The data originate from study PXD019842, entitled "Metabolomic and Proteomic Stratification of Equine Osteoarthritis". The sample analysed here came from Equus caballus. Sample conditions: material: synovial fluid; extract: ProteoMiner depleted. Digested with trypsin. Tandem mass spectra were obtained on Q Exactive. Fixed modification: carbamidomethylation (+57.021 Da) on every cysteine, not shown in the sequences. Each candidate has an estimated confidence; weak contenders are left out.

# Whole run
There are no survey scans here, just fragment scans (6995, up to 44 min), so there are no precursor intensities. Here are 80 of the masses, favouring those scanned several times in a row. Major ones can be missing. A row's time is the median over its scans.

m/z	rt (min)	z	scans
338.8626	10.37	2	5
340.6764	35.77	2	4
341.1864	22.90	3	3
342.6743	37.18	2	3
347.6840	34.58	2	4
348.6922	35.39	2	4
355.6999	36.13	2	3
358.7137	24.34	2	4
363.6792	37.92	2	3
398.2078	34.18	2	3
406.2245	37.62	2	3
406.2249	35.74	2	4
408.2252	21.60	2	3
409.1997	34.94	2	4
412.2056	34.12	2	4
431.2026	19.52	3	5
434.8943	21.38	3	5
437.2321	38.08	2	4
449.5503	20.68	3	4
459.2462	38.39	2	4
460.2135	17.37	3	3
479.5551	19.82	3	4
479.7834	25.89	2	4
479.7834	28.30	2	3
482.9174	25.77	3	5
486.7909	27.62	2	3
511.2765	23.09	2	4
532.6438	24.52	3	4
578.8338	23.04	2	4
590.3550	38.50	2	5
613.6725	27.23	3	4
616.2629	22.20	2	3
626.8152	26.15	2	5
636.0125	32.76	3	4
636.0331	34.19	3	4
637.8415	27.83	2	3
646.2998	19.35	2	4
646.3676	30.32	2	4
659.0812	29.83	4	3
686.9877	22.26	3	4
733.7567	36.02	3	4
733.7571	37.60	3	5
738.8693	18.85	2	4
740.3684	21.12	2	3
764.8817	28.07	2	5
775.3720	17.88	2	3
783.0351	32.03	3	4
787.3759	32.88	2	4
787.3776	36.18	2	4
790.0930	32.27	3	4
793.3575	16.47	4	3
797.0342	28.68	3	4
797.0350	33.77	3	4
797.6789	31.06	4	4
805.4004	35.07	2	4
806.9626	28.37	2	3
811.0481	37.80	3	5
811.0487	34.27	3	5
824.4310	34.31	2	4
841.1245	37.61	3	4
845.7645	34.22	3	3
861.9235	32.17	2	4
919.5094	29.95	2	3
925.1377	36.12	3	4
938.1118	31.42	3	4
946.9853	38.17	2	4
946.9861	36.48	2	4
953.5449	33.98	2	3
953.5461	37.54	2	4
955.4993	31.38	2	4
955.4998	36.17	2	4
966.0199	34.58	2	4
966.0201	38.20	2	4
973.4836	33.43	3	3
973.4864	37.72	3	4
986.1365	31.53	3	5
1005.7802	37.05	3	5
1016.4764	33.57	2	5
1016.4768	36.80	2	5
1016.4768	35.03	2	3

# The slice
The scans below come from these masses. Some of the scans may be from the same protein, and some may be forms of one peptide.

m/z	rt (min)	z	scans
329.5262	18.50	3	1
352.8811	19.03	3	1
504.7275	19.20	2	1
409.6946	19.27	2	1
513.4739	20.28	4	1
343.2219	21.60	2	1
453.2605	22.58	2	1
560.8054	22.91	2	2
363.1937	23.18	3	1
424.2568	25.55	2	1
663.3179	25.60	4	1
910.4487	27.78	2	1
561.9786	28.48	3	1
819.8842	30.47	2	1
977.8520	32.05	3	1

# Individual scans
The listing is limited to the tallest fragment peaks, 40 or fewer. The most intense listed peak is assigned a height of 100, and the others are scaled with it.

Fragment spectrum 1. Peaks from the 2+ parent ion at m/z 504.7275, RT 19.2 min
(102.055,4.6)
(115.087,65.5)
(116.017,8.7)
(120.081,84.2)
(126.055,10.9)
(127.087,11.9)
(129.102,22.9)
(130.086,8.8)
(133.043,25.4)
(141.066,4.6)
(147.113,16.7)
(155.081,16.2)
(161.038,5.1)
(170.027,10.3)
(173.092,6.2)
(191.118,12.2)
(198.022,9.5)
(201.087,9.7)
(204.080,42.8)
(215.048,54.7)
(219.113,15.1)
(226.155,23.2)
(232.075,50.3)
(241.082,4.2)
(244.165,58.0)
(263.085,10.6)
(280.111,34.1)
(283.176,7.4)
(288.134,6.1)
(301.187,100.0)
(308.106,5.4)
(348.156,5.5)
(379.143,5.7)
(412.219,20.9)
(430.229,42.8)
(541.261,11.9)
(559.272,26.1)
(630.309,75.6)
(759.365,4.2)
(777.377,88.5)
Assigned peaks: 147.113 is y1 +K, 244.165 is y2 +P, 301.187 is y3 +G, 430.229 is y4 +E, 559.272 is y5 +E, 630.309 is y6 +A, 777.377 is y7 +F, 232.075 is b2 +AC, 379.143 is b3 +F, 129.102 is y1-H2O, 130.086 is y1-NH3, 226.155 is y2-H2O, 283.176 is y3-H2O, 412.219 is y4-H2O, 541.261 is y5-H2O, 759.365 is y7-H2O, 204.080 is a2, 127.087 is internal GP-CO, 155.081 is internal GP, 173.092 is internal AE-CO, 191.118 is internal FA-CO, 201.087 is internal AE, 219.113 is internal FA, 280.111 is internal CF-CO, 308.106 is internal CF, 348.156 is internal FAE, 102.055 is immonium E, 120.081 is immonium F, 133.043 is immonium C(cam)
Proposed sequence: ACFAEEGPK, probability 0.99
From: Albumin (ALB, P35747)

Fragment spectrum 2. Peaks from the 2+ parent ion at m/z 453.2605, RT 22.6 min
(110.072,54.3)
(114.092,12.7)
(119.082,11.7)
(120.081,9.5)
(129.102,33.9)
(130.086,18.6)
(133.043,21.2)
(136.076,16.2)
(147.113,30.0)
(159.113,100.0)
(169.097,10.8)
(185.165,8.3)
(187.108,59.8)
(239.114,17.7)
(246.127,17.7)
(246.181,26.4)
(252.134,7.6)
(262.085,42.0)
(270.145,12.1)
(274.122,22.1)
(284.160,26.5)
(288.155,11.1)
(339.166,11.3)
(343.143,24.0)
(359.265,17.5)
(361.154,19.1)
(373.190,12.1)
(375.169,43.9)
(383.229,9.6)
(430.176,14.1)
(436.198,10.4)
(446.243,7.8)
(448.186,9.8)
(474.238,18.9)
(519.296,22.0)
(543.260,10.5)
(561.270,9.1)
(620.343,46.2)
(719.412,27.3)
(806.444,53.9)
Assigned peaks: 147.113 is y1 +K, 246.181 is y2 +V, 359.265 is y3 +L, 519.296 is y4 +C, 620.343 is y5 +T, 719.412 is y6 +V, 806.444 is y7 +S, 187.108 is b2 +VS, 129.102 is y1-H2O, 130.086 is y1-NH3, 169.097 is b2-H2O, 159.113 is a2, 246.127 is internal CL-CO, 262.085 is internal TC, 270.145 is internal SVT-H2O, 274.122 is internal CL, 288.155 is internal SVT, 343.143 is internal VTC-H2O, 361.154 is internal VTC, 373.190 is internal CLV, 375.169 is internal TCL, 448.186 is internal SVTC, 474.238 is internal VTCL, 133.043 is immonium C(cam)
Proposed sequence: VSVTCLVK, probability 0.99
From: Immunoglobulin heavy constant mu (IGHM, H9GZQ9)

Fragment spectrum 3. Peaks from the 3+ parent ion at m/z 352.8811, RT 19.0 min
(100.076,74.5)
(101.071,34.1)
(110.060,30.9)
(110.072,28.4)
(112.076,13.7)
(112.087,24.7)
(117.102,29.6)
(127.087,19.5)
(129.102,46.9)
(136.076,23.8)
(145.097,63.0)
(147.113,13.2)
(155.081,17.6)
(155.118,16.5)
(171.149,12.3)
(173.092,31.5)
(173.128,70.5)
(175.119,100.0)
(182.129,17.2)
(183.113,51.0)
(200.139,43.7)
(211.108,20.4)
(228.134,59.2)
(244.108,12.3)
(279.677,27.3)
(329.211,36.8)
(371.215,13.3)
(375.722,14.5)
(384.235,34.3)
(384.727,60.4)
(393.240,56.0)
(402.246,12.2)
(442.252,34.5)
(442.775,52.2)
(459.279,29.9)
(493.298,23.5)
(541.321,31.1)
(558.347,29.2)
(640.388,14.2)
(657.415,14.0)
Assigned peaks: 175.119 is y1 +R, 459.279 is y4 +AGR, 558.347 is y5 +V, 279.677 is y5^2+, 657.415 is y6 +V, 329.211 is y6^2+, 393.240 is y7^2+ +Q, 442.775 is y8^2+ +V, 493.298 is y9^2+ +T, 173.092 is b2 +AT, 371.215 is y3-NH3, 442.252 is y4-NH3, 541.321 is y5-NH3, 640.388 is y6-NH3, 384.727 is y7-NH3^2+, 155.081 is b2-H2O, 145.097 is a2, 200.139 is internal VQ-CO, 228.134 is internal VQ, 384.235 is internal VAGR, 101.071 is immonium Q, 112.087 is immonium R-NH3
Proposed sequence: ATVQVVAGRR, probability 0.99
From: Thiol proteinase inhibitor (KNG1, A0A5F5PUE2)

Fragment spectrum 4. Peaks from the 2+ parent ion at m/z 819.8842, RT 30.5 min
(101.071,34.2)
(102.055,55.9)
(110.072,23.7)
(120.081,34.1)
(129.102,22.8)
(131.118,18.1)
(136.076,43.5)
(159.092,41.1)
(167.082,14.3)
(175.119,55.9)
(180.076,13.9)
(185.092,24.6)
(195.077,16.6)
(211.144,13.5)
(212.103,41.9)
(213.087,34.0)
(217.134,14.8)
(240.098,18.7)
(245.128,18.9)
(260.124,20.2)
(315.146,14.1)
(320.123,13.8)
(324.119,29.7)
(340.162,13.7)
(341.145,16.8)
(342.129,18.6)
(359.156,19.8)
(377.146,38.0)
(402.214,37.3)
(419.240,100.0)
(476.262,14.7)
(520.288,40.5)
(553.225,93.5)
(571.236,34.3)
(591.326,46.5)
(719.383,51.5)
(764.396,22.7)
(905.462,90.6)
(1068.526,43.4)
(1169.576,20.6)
Assigned peaks: 175.119 is y1 +R, 419.240 is y3 +PF, 520.288 is y4 +T, 591.326 is y5 +A, 719.383 is y6 +Q, 905.462 is y7 +W, 1068.526 is y8 +Y, 1169.576 is y9 +T, 213.087 is b2 +(pyro)-QT, 342.129 is b3 +E, 571.236 is b5 +QT, 402.214 is y3-NH3, 195.077 is b2-H2O, 324.119 is b3-H2O, 553.225 is b5-H2O, 185.092 is a2, 217.134 is internal PF-CO, 245.128 is internal PF, 315.146 is internal WQ, 341.145 is internal TEQ-H2O, 359.156 is internal TEQ, 101.071 is immonium Q, 102.055 is immonium E, 120.081 is immonium F, 136.076 is immonium Y, 159.092 is immonium W
Proposed sequence: (pyro)-QTEQTYWQATPFR, probability 0.99
From: Thrombospondin-4 (THBS4, F7E0P3)

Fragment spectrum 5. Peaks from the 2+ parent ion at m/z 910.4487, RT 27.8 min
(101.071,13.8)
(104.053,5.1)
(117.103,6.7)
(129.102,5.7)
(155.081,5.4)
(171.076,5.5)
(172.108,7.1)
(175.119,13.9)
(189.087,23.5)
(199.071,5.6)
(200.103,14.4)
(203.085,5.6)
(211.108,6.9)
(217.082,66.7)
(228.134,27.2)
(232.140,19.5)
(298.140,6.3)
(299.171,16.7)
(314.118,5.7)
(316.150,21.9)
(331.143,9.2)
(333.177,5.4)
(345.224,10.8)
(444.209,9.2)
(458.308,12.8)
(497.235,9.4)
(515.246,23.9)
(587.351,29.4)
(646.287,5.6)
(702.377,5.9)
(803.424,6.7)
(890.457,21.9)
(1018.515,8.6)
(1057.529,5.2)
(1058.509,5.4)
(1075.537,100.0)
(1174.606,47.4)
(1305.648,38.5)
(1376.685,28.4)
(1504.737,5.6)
Assigned peaks: 175.119 is y1 +R, 232.140 is y2 +G, 345.224 is y3 +L, 458.308 is y4 +L, 587.351 is y5 +E, 702.377 is y6 +D, 803.424 is y7 +T, 890.457 is y8 +S, 1018.515 is y9 +Q, 1075.537 is y10 +G, 1174.606 is y11 +V, 1305.648 is y12 +M, 1376.685 is y13 +A, 1504.737 is y14 +Q, 217.082 is b2 +SE, 316.150 is b3 +V, 444.209 is b4 +Q, 515.246 is b5 +A, 646.287 is b6 +M, 1057.529 is y10-H2O, 1058.509 is y10-NH3, 199.071 is b2-H2O, 298.140 is b3-H2O, 497.235 is b5-H2O, 189.087 is a2, 172.108 is internal QA-CO, 200.103 is internal QA, 203.085 is internal AM, 228.134 is internal VQ, 299.171 is internal VQA, 331.143 is internal QAM, 101.071 is immonium Q, 104.053 is immonium M
Proposed sequence: SEVQAMVGQSTDELLGR, probability 0.99
From: Apolipoprotein E (APOE, F6VBP9)

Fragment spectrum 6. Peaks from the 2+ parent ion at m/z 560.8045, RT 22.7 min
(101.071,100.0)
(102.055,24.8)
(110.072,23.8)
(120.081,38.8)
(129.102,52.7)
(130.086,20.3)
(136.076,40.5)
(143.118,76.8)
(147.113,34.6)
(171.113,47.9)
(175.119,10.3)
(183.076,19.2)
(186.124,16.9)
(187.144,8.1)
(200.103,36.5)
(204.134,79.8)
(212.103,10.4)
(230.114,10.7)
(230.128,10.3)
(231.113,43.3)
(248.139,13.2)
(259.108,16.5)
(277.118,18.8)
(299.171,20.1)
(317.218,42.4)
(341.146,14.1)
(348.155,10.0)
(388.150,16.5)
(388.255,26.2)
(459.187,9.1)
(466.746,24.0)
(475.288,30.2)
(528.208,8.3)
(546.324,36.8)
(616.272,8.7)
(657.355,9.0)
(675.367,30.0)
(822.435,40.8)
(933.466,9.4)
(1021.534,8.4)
Assigned peaks: 147.113 is y1 +K, 204.134 is y2 +G, 317.218 is y3 +L, 388.255 is y4 +A, 475.288 is y5 +S, 546.324 is y6 +A, 675.367 is y7 +E, 822.435 is y8 +F, 1021.534 is y10 +AQ, 171.113 is b2 +VA, 299.171 is b3 +Q, 129.102 is y1-H2O, 130.086 is y1-NH3, 186.124 is y2-H2O, 657.355 is y7-H2O, 933.466 is y9-NH3, 466.746 is y9-H2O^2+, 143.118 is a2, 200.103 is internal AQ, 212.103 is internal ASA-H2O, 230.114 is internal ASA, 259.108 is internal FE-H2O, 277.118 is internal FE, 348.155 is internal FEA, 101.071 is immonium Q, 102.055 is immonium E, 120.081 is immonium F
Proposed sequence: VAQFEASALGK, probability 0.99
From: Apolipoprotein A-I (APOA1, A0A9L0RR06)

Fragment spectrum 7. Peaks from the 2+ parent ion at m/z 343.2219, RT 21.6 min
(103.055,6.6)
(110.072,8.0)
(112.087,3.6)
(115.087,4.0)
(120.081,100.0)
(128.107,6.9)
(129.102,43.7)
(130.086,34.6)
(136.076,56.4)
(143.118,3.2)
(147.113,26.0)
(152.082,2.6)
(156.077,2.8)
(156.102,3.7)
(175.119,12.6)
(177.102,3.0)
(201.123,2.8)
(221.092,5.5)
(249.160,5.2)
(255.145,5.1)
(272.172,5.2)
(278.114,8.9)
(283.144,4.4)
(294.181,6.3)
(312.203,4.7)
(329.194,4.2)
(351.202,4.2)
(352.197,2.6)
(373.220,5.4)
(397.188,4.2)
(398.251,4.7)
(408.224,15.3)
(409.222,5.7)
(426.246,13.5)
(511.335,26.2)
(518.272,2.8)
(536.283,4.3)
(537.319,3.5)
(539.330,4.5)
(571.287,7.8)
Assigned peaks: 147.113 is y1 +K, 539.330 is b6, 129.102 is y1-H2O, 130.086 is y1-NH3, 511.335 is a6
Proposed sequence: KGKGAPK, probability 0.60; else another sequence or form, probability 0.40
From: Sarcospan (SSPN, A0A5F5PKT2), if the peptide is right

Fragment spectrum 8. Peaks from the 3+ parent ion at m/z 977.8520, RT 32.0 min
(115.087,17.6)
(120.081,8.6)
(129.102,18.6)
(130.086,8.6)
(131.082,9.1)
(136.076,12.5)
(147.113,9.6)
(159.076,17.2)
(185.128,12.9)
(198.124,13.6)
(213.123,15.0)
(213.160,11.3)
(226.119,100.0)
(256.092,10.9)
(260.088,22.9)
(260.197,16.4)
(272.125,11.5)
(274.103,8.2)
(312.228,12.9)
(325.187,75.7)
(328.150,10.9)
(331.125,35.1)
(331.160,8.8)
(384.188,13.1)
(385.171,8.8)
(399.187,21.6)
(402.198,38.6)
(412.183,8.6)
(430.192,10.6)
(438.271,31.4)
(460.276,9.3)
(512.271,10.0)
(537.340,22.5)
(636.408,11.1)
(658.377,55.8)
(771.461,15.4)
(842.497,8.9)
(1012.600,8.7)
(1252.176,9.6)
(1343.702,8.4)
Assigned peaks: 147.113 is y1 +K, 260.197 is y2 +L, 460.276 is y4 +AE, 658.377 is y6 +PT, 771.461 is y7 +L, 842.497 is y8 +A, 1012.600 is y10 +GL, 1343.702 is y13 +SED, 159.076 is b2 +AS, 274.103 is b3 +D, 331.125 is b4 +G, 430.192 is b5 +V, 129.102 is y1-H2O, 130.086 is y1-NH3, 256.092 is b3-H2O, 412.183 is b5-H2O, 131.082 is a2, 402.198 is a5, 260.088 is internal SDG, 272.125 is internal DGV, 312.228 is internal VIV, 325.187 is internal VPQ, 399.187 is internal PTAE, 438.271 is internal PQVI, 512.271 is internal PTAEL, 537.340 is internal PQVIV, 636.408 is internal PQVIVV
Proposed sequence: ASDGVPQVIVVLTDGHSEDGLALPTAELK, probability 0.90
From: Collagen alpha-3(VI) chain (COL6A3, A0A5F5PTP6)

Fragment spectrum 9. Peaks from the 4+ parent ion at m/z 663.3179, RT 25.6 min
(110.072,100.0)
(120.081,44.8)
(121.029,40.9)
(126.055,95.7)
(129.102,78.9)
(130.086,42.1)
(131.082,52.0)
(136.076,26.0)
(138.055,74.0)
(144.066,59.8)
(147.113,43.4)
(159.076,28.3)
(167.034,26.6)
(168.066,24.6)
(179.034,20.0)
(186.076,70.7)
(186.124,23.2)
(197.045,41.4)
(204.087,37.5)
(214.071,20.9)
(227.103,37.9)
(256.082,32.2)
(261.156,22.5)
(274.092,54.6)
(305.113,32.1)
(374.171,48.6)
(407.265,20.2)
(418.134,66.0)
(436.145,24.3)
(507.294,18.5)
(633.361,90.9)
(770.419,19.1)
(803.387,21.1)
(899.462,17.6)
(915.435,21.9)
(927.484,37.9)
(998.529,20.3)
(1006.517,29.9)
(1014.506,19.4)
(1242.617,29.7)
Assigned peaks: 147.113 is y1 +K, 131.082 is y2^2+ +N, 261.156 is b2 +FI, 803.387 is b14^2+, 129.102 is y1-H2O, 130.086 is y1-NH3, 120.081 is immonium F, 136.076 is immonium Y
Proposed sequence: FIFSSPVGCKPEQQMM(ox)YAGSKNK, probability 0.25; else FIFSSPVGCKPEQQM(ox)MYAGSKNK, probability 0.15; else another sequence or form, probability 0.60
From: Glia maturation factor (A0A9R1SQM9), if the peptide is right

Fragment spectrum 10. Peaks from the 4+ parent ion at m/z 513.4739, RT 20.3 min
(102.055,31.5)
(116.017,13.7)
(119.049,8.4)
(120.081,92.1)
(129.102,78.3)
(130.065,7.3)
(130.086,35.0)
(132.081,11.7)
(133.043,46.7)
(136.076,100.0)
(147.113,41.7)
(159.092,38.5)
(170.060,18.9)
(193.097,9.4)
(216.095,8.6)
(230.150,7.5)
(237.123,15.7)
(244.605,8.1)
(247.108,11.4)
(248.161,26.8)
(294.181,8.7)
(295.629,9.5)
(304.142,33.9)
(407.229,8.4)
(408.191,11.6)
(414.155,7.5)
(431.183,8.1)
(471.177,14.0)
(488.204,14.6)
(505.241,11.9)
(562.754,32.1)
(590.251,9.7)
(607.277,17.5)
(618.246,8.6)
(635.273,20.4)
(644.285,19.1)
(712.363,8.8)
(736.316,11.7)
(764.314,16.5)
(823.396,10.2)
Assigned peaks: 147.113 is y1 +K, 248.161 is y2 +T, 408.191 is y3 +C, 562.754 is y10^2+, 644.285 is y11^2+ +Y, 431.183 is b3 +CNR, 216.095 is b3^2+, 488.204 is b4 +G, 244.605 is b4^2+, 635.273 is b5 +F, 764.314 is b6 +E, 129.102 is y1-H2O, 130.086 is y1-NH3, 230.150 is y2-H2O, 414.155 is b3-NH3, 471.177 is b4-NH3, 618.246 is b5-NH3, 133.043 is a1, 607.277 is a5, 736.316 is a6, 102.055 is immonium E, 120.081 is immonium F, 136.076 is immonium Y
Proposed sequence: CNRGFEYSERGDATCTK, probability 0.99
From: Complement factor H (CFH, F7E3H8)

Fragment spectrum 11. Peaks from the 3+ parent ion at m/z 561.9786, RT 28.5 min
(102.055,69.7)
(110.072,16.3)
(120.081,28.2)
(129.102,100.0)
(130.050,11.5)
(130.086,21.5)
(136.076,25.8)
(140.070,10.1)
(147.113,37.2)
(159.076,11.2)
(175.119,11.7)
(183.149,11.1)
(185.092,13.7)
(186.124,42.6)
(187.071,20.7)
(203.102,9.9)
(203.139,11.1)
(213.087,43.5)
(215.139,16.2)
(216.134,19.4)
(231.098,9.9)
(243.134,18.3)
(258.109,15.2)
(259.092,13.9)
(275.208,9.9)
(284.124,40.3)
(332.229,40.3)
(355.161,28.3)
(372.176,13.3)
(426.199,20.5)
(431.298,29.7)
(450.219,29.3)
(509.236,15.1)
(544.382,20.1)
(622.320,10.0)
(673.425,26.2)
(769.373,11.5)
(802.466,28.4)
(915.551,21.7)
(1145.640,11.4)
Assigned peaks: 147.113 is y1 +K, 802.466 is y7, 915.551 is y8 +L, 203.102 is b2 +TT, 769.373 is b6, 129.102 is y1-H2O, 130.086 is y1-NH3, 185.092 is b2-H2O, 110.072 is immonium H
Proposed sequence: TTLRCHLTPVRMAK, probability 0.90
From: Uncharacterized protein (A0A9L0SHD3)

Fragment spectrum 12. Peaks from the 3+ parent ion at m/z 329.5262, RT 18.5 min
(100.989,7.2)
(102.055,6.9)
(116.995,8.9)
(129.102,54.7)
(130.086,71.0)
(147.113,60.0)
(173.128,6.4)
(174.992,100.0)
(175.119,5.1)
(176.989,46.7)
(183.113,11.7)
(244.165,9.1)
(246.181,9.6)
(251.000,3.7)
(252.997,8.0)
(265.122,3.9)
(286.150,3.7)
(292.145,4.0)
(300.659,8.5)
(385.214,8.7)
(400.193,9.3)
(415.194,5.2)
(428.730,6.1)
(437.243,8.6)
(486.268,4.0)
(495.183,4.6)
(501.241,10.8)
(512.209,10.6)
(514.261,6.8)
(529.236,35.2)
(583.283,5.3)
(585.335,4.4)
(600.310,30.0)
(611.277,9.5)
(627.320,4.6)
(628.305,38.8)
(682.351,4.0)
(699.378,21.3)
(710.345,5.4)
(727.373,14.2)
Assigned peaks: 147.113 is y1 +K, 246.181 is y2 +V, 173.128 is y3^2+ +V, 437.243 is y7^2+, 129.102 is y1-H2O, 130.086 is y1-NH3, 428.730 is y7-NH3^2+, 400.193 is internal NER, 415.194 is internal ERE, 514.261 is internal EREV, 529.236 is internal NERE, 102.055 is immonium E
Proposed sequence: LNEREVVK, probability 0.98
From: Serpin family D member 1 (SERPIND1, F7BM31)

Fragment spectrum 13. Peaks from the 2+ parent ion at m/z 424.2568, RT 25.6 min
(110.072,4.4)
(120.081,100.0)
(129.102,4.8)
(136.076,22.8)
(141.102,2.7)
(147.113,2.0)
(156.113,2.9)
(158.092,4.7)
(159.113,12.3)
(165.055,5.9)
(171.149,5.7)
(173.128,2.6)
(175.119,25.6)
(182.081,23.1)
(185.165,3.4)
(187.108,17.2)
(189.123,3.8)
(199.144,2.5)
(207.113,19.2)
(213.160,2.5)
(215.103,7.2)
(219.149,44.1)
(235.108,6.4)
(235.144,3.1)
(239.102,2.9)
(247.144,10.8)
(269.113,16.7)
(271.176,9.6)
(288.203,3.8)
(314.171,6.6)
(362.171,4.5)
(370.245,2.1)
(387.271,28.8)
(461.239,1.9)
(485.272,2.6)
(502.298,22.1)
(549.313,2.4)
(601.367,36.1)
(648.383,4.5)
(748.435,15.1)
Assigned peaks: 175.119 is y1 +R, 288.203 is y2 +I, 387.271 is y3 +V, 502.298 is y4 +D, 601.367 is y5 +V, 748.435 is y6 +F, 247.144 is b2 +VF, 461.239 is b4 +VD, 158.092 is y1-NH3, 271.176 is y2-NH3, 370.245 is y3-NH3, 485.272 is y4-NH3, 219.149 is a2, 185.165 is internal VI-CO, 187.108 is internal VD-CO, 213.160 is internal VI, 215.103 is internal VD, 314.171 is internal VDV, 362.171 is internal FVD, 120.081 is immonium F
Proposed sequence: VFVDVIR, probability 0.99
From: Major allergen Equ c 1 (Q95182)

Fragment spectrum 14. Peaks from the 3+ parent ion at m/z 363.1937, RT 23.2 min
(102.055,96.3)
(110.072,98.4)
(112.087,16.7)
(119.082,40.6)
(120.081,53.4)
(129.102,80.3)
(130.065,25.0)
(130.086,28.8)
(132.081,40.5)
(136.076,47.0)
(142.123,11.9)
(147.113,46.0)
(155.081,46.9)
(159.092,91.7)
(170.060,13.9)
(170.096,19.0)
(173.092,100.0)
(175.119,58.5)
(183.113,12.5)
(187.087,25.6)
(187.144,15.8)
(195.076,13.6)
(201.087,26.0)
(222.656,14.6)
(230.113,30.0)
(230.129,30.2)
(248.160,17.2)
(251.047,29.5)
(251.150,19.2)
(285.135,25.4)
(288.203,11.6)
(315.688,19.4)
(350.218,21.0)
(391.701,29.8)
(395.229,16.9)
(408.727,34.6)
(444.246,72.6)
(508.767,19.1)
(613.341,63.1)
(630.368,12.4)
Assigned peaks: 175.119 is y1 +R, 288.203 is y2 +L, 222.656 is y3^2+ +R, 630.368 is y5 +GE, 315.688 is y5^2+, 408.727 is y6^2+ +W, 444.246 is y7^2+ +A, 508.767 is y8^2+ +E, 201.087 is b2 +AE, 613.341 is y5-NH3, 173.092 is a2, 102.055 is immonium E, 112.087 is immonium R-NH3, 159.092 is immonium W
Proposed sequence: AEAWGERLR, probability 0.99
From: Apolipoprotein E (APOE, F6VBP9)

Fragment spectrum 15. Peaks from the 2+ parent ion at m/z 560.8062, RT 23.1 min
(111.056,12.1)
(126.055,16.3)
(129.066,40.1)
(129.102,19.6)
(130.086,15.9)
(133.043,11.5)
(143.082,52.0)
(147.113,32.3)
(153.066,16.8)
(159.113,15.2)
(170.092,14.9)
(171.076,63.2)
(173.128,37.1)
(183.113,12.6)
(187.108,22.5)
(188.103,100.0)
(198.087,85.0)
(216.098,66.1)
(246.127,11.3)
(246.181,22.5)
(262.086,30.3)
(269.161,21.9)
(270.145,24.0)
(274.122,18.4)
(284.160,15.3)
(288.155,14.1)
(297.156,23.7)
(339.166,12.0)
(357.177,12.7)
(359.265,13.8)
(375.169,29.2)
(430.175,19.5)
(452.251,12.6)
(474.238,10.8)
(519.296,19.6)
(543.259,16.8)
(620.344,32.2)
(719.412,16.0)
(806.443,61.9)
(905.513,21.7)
Relative to scan 2, the neutral mass is about 215.09 Da heavier. Recurring here: scan 2's y1, y2, y3, y4, y5, y6 and y7.
Assigned peaks: 147.113 is y1 +K, 246.181 is y2 +V, 359.265 is y3 +L, 519.296 is y4 +C, 620.344 is y5 +T, 719.412 is y6 +V, 806.443 is y7 +S, 905.513 is y8 +V, 216.098 is b2 +NT, 129.102 is y1-H2O, 130.086 is y1-NH3, 198.087 is b2-H2O, 297.156 is b3-H2O, 188.103 is a2, 159.113 is internal VS-CO, 187.108 is internal VS, 246.127 is internal CL-CO, 262.086 is internal TC, 270.145 is internal TVS-H2O, 274.122 is internal CL, 288.155 is internal TVS, 375.169 is internal TCL, 474.238 is internal VTCL, 133.043 is immonium C(cam)
Proposed sequence: NTVSVTCLVK, probability 0.99
From: Immunoglobulin heavy constant mu (IGHM, H9GZQ9)

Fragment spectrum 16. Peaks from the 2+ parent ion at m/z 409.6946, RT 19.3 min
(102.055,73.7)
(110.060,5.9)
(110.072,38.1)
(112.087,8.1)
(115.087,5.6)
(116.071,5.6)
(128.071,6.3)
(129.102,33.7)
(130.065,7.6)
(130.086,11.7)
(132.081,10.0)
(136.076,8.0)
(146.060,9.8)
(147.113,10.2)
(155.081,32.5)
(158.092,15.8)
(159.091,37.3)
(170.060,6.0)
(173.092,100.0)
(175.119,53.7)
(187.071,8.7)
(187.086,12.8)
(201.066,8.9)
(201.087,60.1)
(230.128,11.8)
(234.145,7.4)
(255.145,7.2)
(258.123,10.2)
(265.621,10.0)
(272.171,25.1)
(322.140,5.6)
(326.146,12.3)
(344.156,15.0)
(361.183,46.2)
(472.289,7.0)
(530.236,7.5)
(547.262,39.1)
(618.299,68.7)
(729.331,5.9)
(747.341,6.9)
Against scan 14, this peptide measures about 269.18 Da lighter. Recurring here: scan 14's b2 and y1. Shifted by that mass: scan 14's y5 to 361.183 (y3 here).
Assigned peaks: 175.119 is y1 +R, 361.183 is y3 +GE, 547.262 is y4 +W, 618.299 is y5 +A, 747.341 is y6 +E, 201.087 is b2 +AE, 158.092 is y1-NH3, 344.156 is y3-NH3, 530.236 is y4-NH3, 265.621 is y4-NH3^2+, 729.331 is y6-H2O, 173.092 is a2, 187.071 is internal GE, 230.128 is internal AW-CO, 258.123 is internal AW, 102.055 is immonium E, 112.087 is immonium R-NH3, 159.091 is immonium W
Proposed sequence: AEAWGER, probability 0.99
From: Apolipoprotein E (APOE, F6VBP9)

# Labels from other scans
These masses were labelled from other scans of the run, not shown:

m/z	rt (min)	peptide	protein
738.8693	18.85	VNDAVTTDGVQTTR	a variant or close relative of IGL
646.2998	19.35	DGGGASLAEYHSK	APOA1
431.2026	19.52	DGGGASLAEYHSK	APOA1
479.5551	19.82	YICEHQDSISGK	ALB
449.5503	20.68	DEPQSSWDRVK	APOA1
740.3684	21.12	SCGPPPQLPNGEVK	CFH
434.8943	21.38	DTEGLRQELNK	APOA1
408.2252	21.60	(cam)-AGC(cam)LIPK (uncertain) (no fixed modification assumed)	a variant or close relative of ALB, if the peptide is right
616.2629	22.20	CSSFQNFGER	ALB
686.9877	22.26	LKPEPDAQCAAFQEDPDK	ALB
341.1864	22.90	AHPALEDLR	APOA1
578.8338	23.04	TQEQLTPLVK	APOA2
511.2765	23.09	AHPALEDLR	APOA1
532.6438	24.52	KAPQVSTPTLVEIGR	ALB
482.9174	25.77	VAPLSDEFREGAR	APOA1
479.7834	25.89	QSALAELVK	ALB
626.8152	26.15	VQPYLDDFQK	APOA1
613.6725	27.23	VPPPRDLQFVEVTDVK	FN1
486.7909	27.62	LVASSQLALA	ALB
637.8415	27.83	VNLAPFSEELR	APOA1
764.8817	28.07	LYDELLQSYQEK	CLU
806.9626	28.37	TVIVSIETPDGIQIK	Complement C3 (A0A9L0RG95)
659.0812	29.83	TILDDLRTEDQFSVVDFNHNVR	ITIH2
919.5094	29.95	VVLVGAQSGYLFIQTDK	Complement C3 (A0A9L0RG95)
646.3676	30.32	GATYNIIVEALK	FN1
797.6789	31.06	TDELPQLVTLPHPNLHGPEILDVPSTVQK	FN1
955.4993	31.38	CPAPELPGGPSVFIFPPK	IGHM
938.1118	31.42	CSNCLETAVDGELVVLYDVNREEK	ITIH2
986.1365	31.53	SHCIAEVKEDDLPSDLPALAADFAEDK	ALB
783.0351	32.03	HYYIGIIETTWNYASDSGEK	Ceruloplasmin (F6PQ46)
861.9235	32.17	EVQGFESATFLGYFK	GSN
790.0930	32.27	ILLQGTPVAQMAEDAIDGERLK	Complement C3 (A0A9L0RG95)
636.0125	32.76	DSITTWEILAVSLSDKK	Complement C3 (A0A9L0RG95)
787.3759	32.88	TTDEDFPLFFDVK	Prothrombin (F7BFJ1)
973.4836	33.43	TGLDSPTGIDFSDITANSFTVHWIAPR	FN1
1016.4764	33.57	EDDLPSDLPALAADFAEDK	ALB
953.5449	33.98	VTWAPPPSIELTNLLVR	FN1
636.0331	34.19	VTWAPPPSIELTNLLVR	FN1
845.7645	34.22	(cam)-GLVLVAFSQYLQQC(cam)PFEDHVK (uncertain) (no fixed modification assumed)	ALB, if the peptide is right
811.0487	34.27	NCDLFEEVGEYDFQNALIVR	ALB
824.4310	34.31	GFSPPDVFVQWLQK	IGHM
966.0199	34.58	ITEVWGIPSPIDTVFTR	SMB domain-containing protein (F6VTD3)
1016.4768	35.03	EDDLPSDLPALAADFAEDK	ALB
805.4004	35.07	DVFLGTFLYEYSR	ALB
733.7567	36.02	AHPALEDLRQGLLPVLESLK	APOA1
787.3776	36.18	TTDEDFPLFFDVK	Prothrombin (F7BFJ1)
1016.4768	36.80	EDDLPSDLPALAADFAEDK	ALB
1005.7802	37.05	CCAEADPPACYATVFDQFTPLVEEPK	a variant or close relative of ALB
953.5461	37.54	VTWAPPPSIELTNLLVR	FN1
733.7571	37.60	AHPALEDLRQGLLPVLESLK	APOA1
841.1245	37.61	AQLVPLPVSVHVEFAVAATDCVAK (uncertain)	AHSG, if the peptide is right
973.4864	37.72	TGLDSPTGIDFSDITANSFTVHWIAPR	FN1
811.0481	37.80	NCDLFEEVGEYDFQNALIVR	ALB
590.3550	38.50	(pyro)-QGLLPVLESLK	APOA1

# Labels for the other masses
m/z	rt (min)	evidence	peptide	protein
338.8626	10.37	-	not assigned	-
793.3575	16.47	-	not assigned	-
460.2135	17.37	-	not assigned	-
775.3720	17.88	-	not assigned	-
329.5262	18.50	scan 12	LNEREVVK	SERPIND1
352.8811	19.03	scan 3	ATVQVVAGRR	KNG1
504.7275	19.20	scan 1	ACFAEEGPK	ALB
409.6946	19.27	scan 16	AEAWGER	APOE
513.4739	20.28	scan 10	CNRGFEYSERGDATCTK	CFH
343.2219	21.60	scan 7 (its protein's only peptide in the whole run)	KGKGAPK (uncertain)	SSPN, if the peptide is right (rests on one peptide)
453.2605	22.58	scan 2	VSVTCLVK	IGHM
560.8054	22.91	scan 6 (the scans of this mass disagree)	VAQFEASALGK	APOA1
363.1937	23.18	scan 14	AEAWGERLR	APOE
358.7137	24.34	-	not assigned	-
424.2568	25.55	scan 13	VFVDVIR	Major allergen Equ c 1 (Q95182)
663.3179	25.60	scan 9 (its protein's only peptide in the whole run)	FIFSSPVGCKPEQQMM(ox)YAGSKNK (only a guess)	Glia maturation factor (A0A9R1SQM9), if the peptide is right (rests on one peptide)
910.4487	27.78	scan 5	SEVQAMVGQSTDELLGR	APOE
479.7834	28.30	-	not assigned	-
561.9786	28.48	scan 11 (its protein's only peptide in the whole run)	TTLRCHLTPVRMAK	Uncharacterized protein (A0A9L0SHD3) (rests on one peptide)
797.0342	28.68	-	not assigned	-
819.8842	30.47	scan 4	(pyro)-QTEQTYWQATPFR	THBS4
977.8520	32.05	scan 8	ASDGVPQVIVVLTDGHSEDGLALPTAELK	COL6A3
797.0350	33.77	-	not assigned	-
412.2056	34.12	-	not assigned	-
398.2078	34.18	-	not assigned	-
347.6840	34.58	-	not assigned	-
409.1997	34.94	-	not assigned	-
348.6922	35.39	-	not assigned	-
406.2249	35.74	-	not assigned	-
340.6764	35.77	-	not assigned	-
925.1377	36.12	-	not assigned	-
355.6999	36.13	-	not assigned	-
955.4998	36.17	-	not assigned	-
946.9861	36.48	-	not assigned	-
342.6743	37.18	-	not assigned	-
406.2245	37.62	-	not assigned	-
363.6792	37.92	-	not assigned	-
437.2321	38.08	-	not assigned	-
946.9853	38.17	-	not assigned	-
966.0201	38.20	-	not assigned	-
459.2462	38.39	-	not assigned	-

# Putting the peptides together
- Scans 2 and 15: 2 peptides of Immunoglobulin heavy constant mu (IGHM, H9GZQ9). These scans cover residues 368-377 of its 525 residues.
- Scans 5, 14 and 16: 3 peptides of Apolipoprotein E (APOE, F6VBP9). These scans cover residues 135-151 and 218-226 of its 303 residues.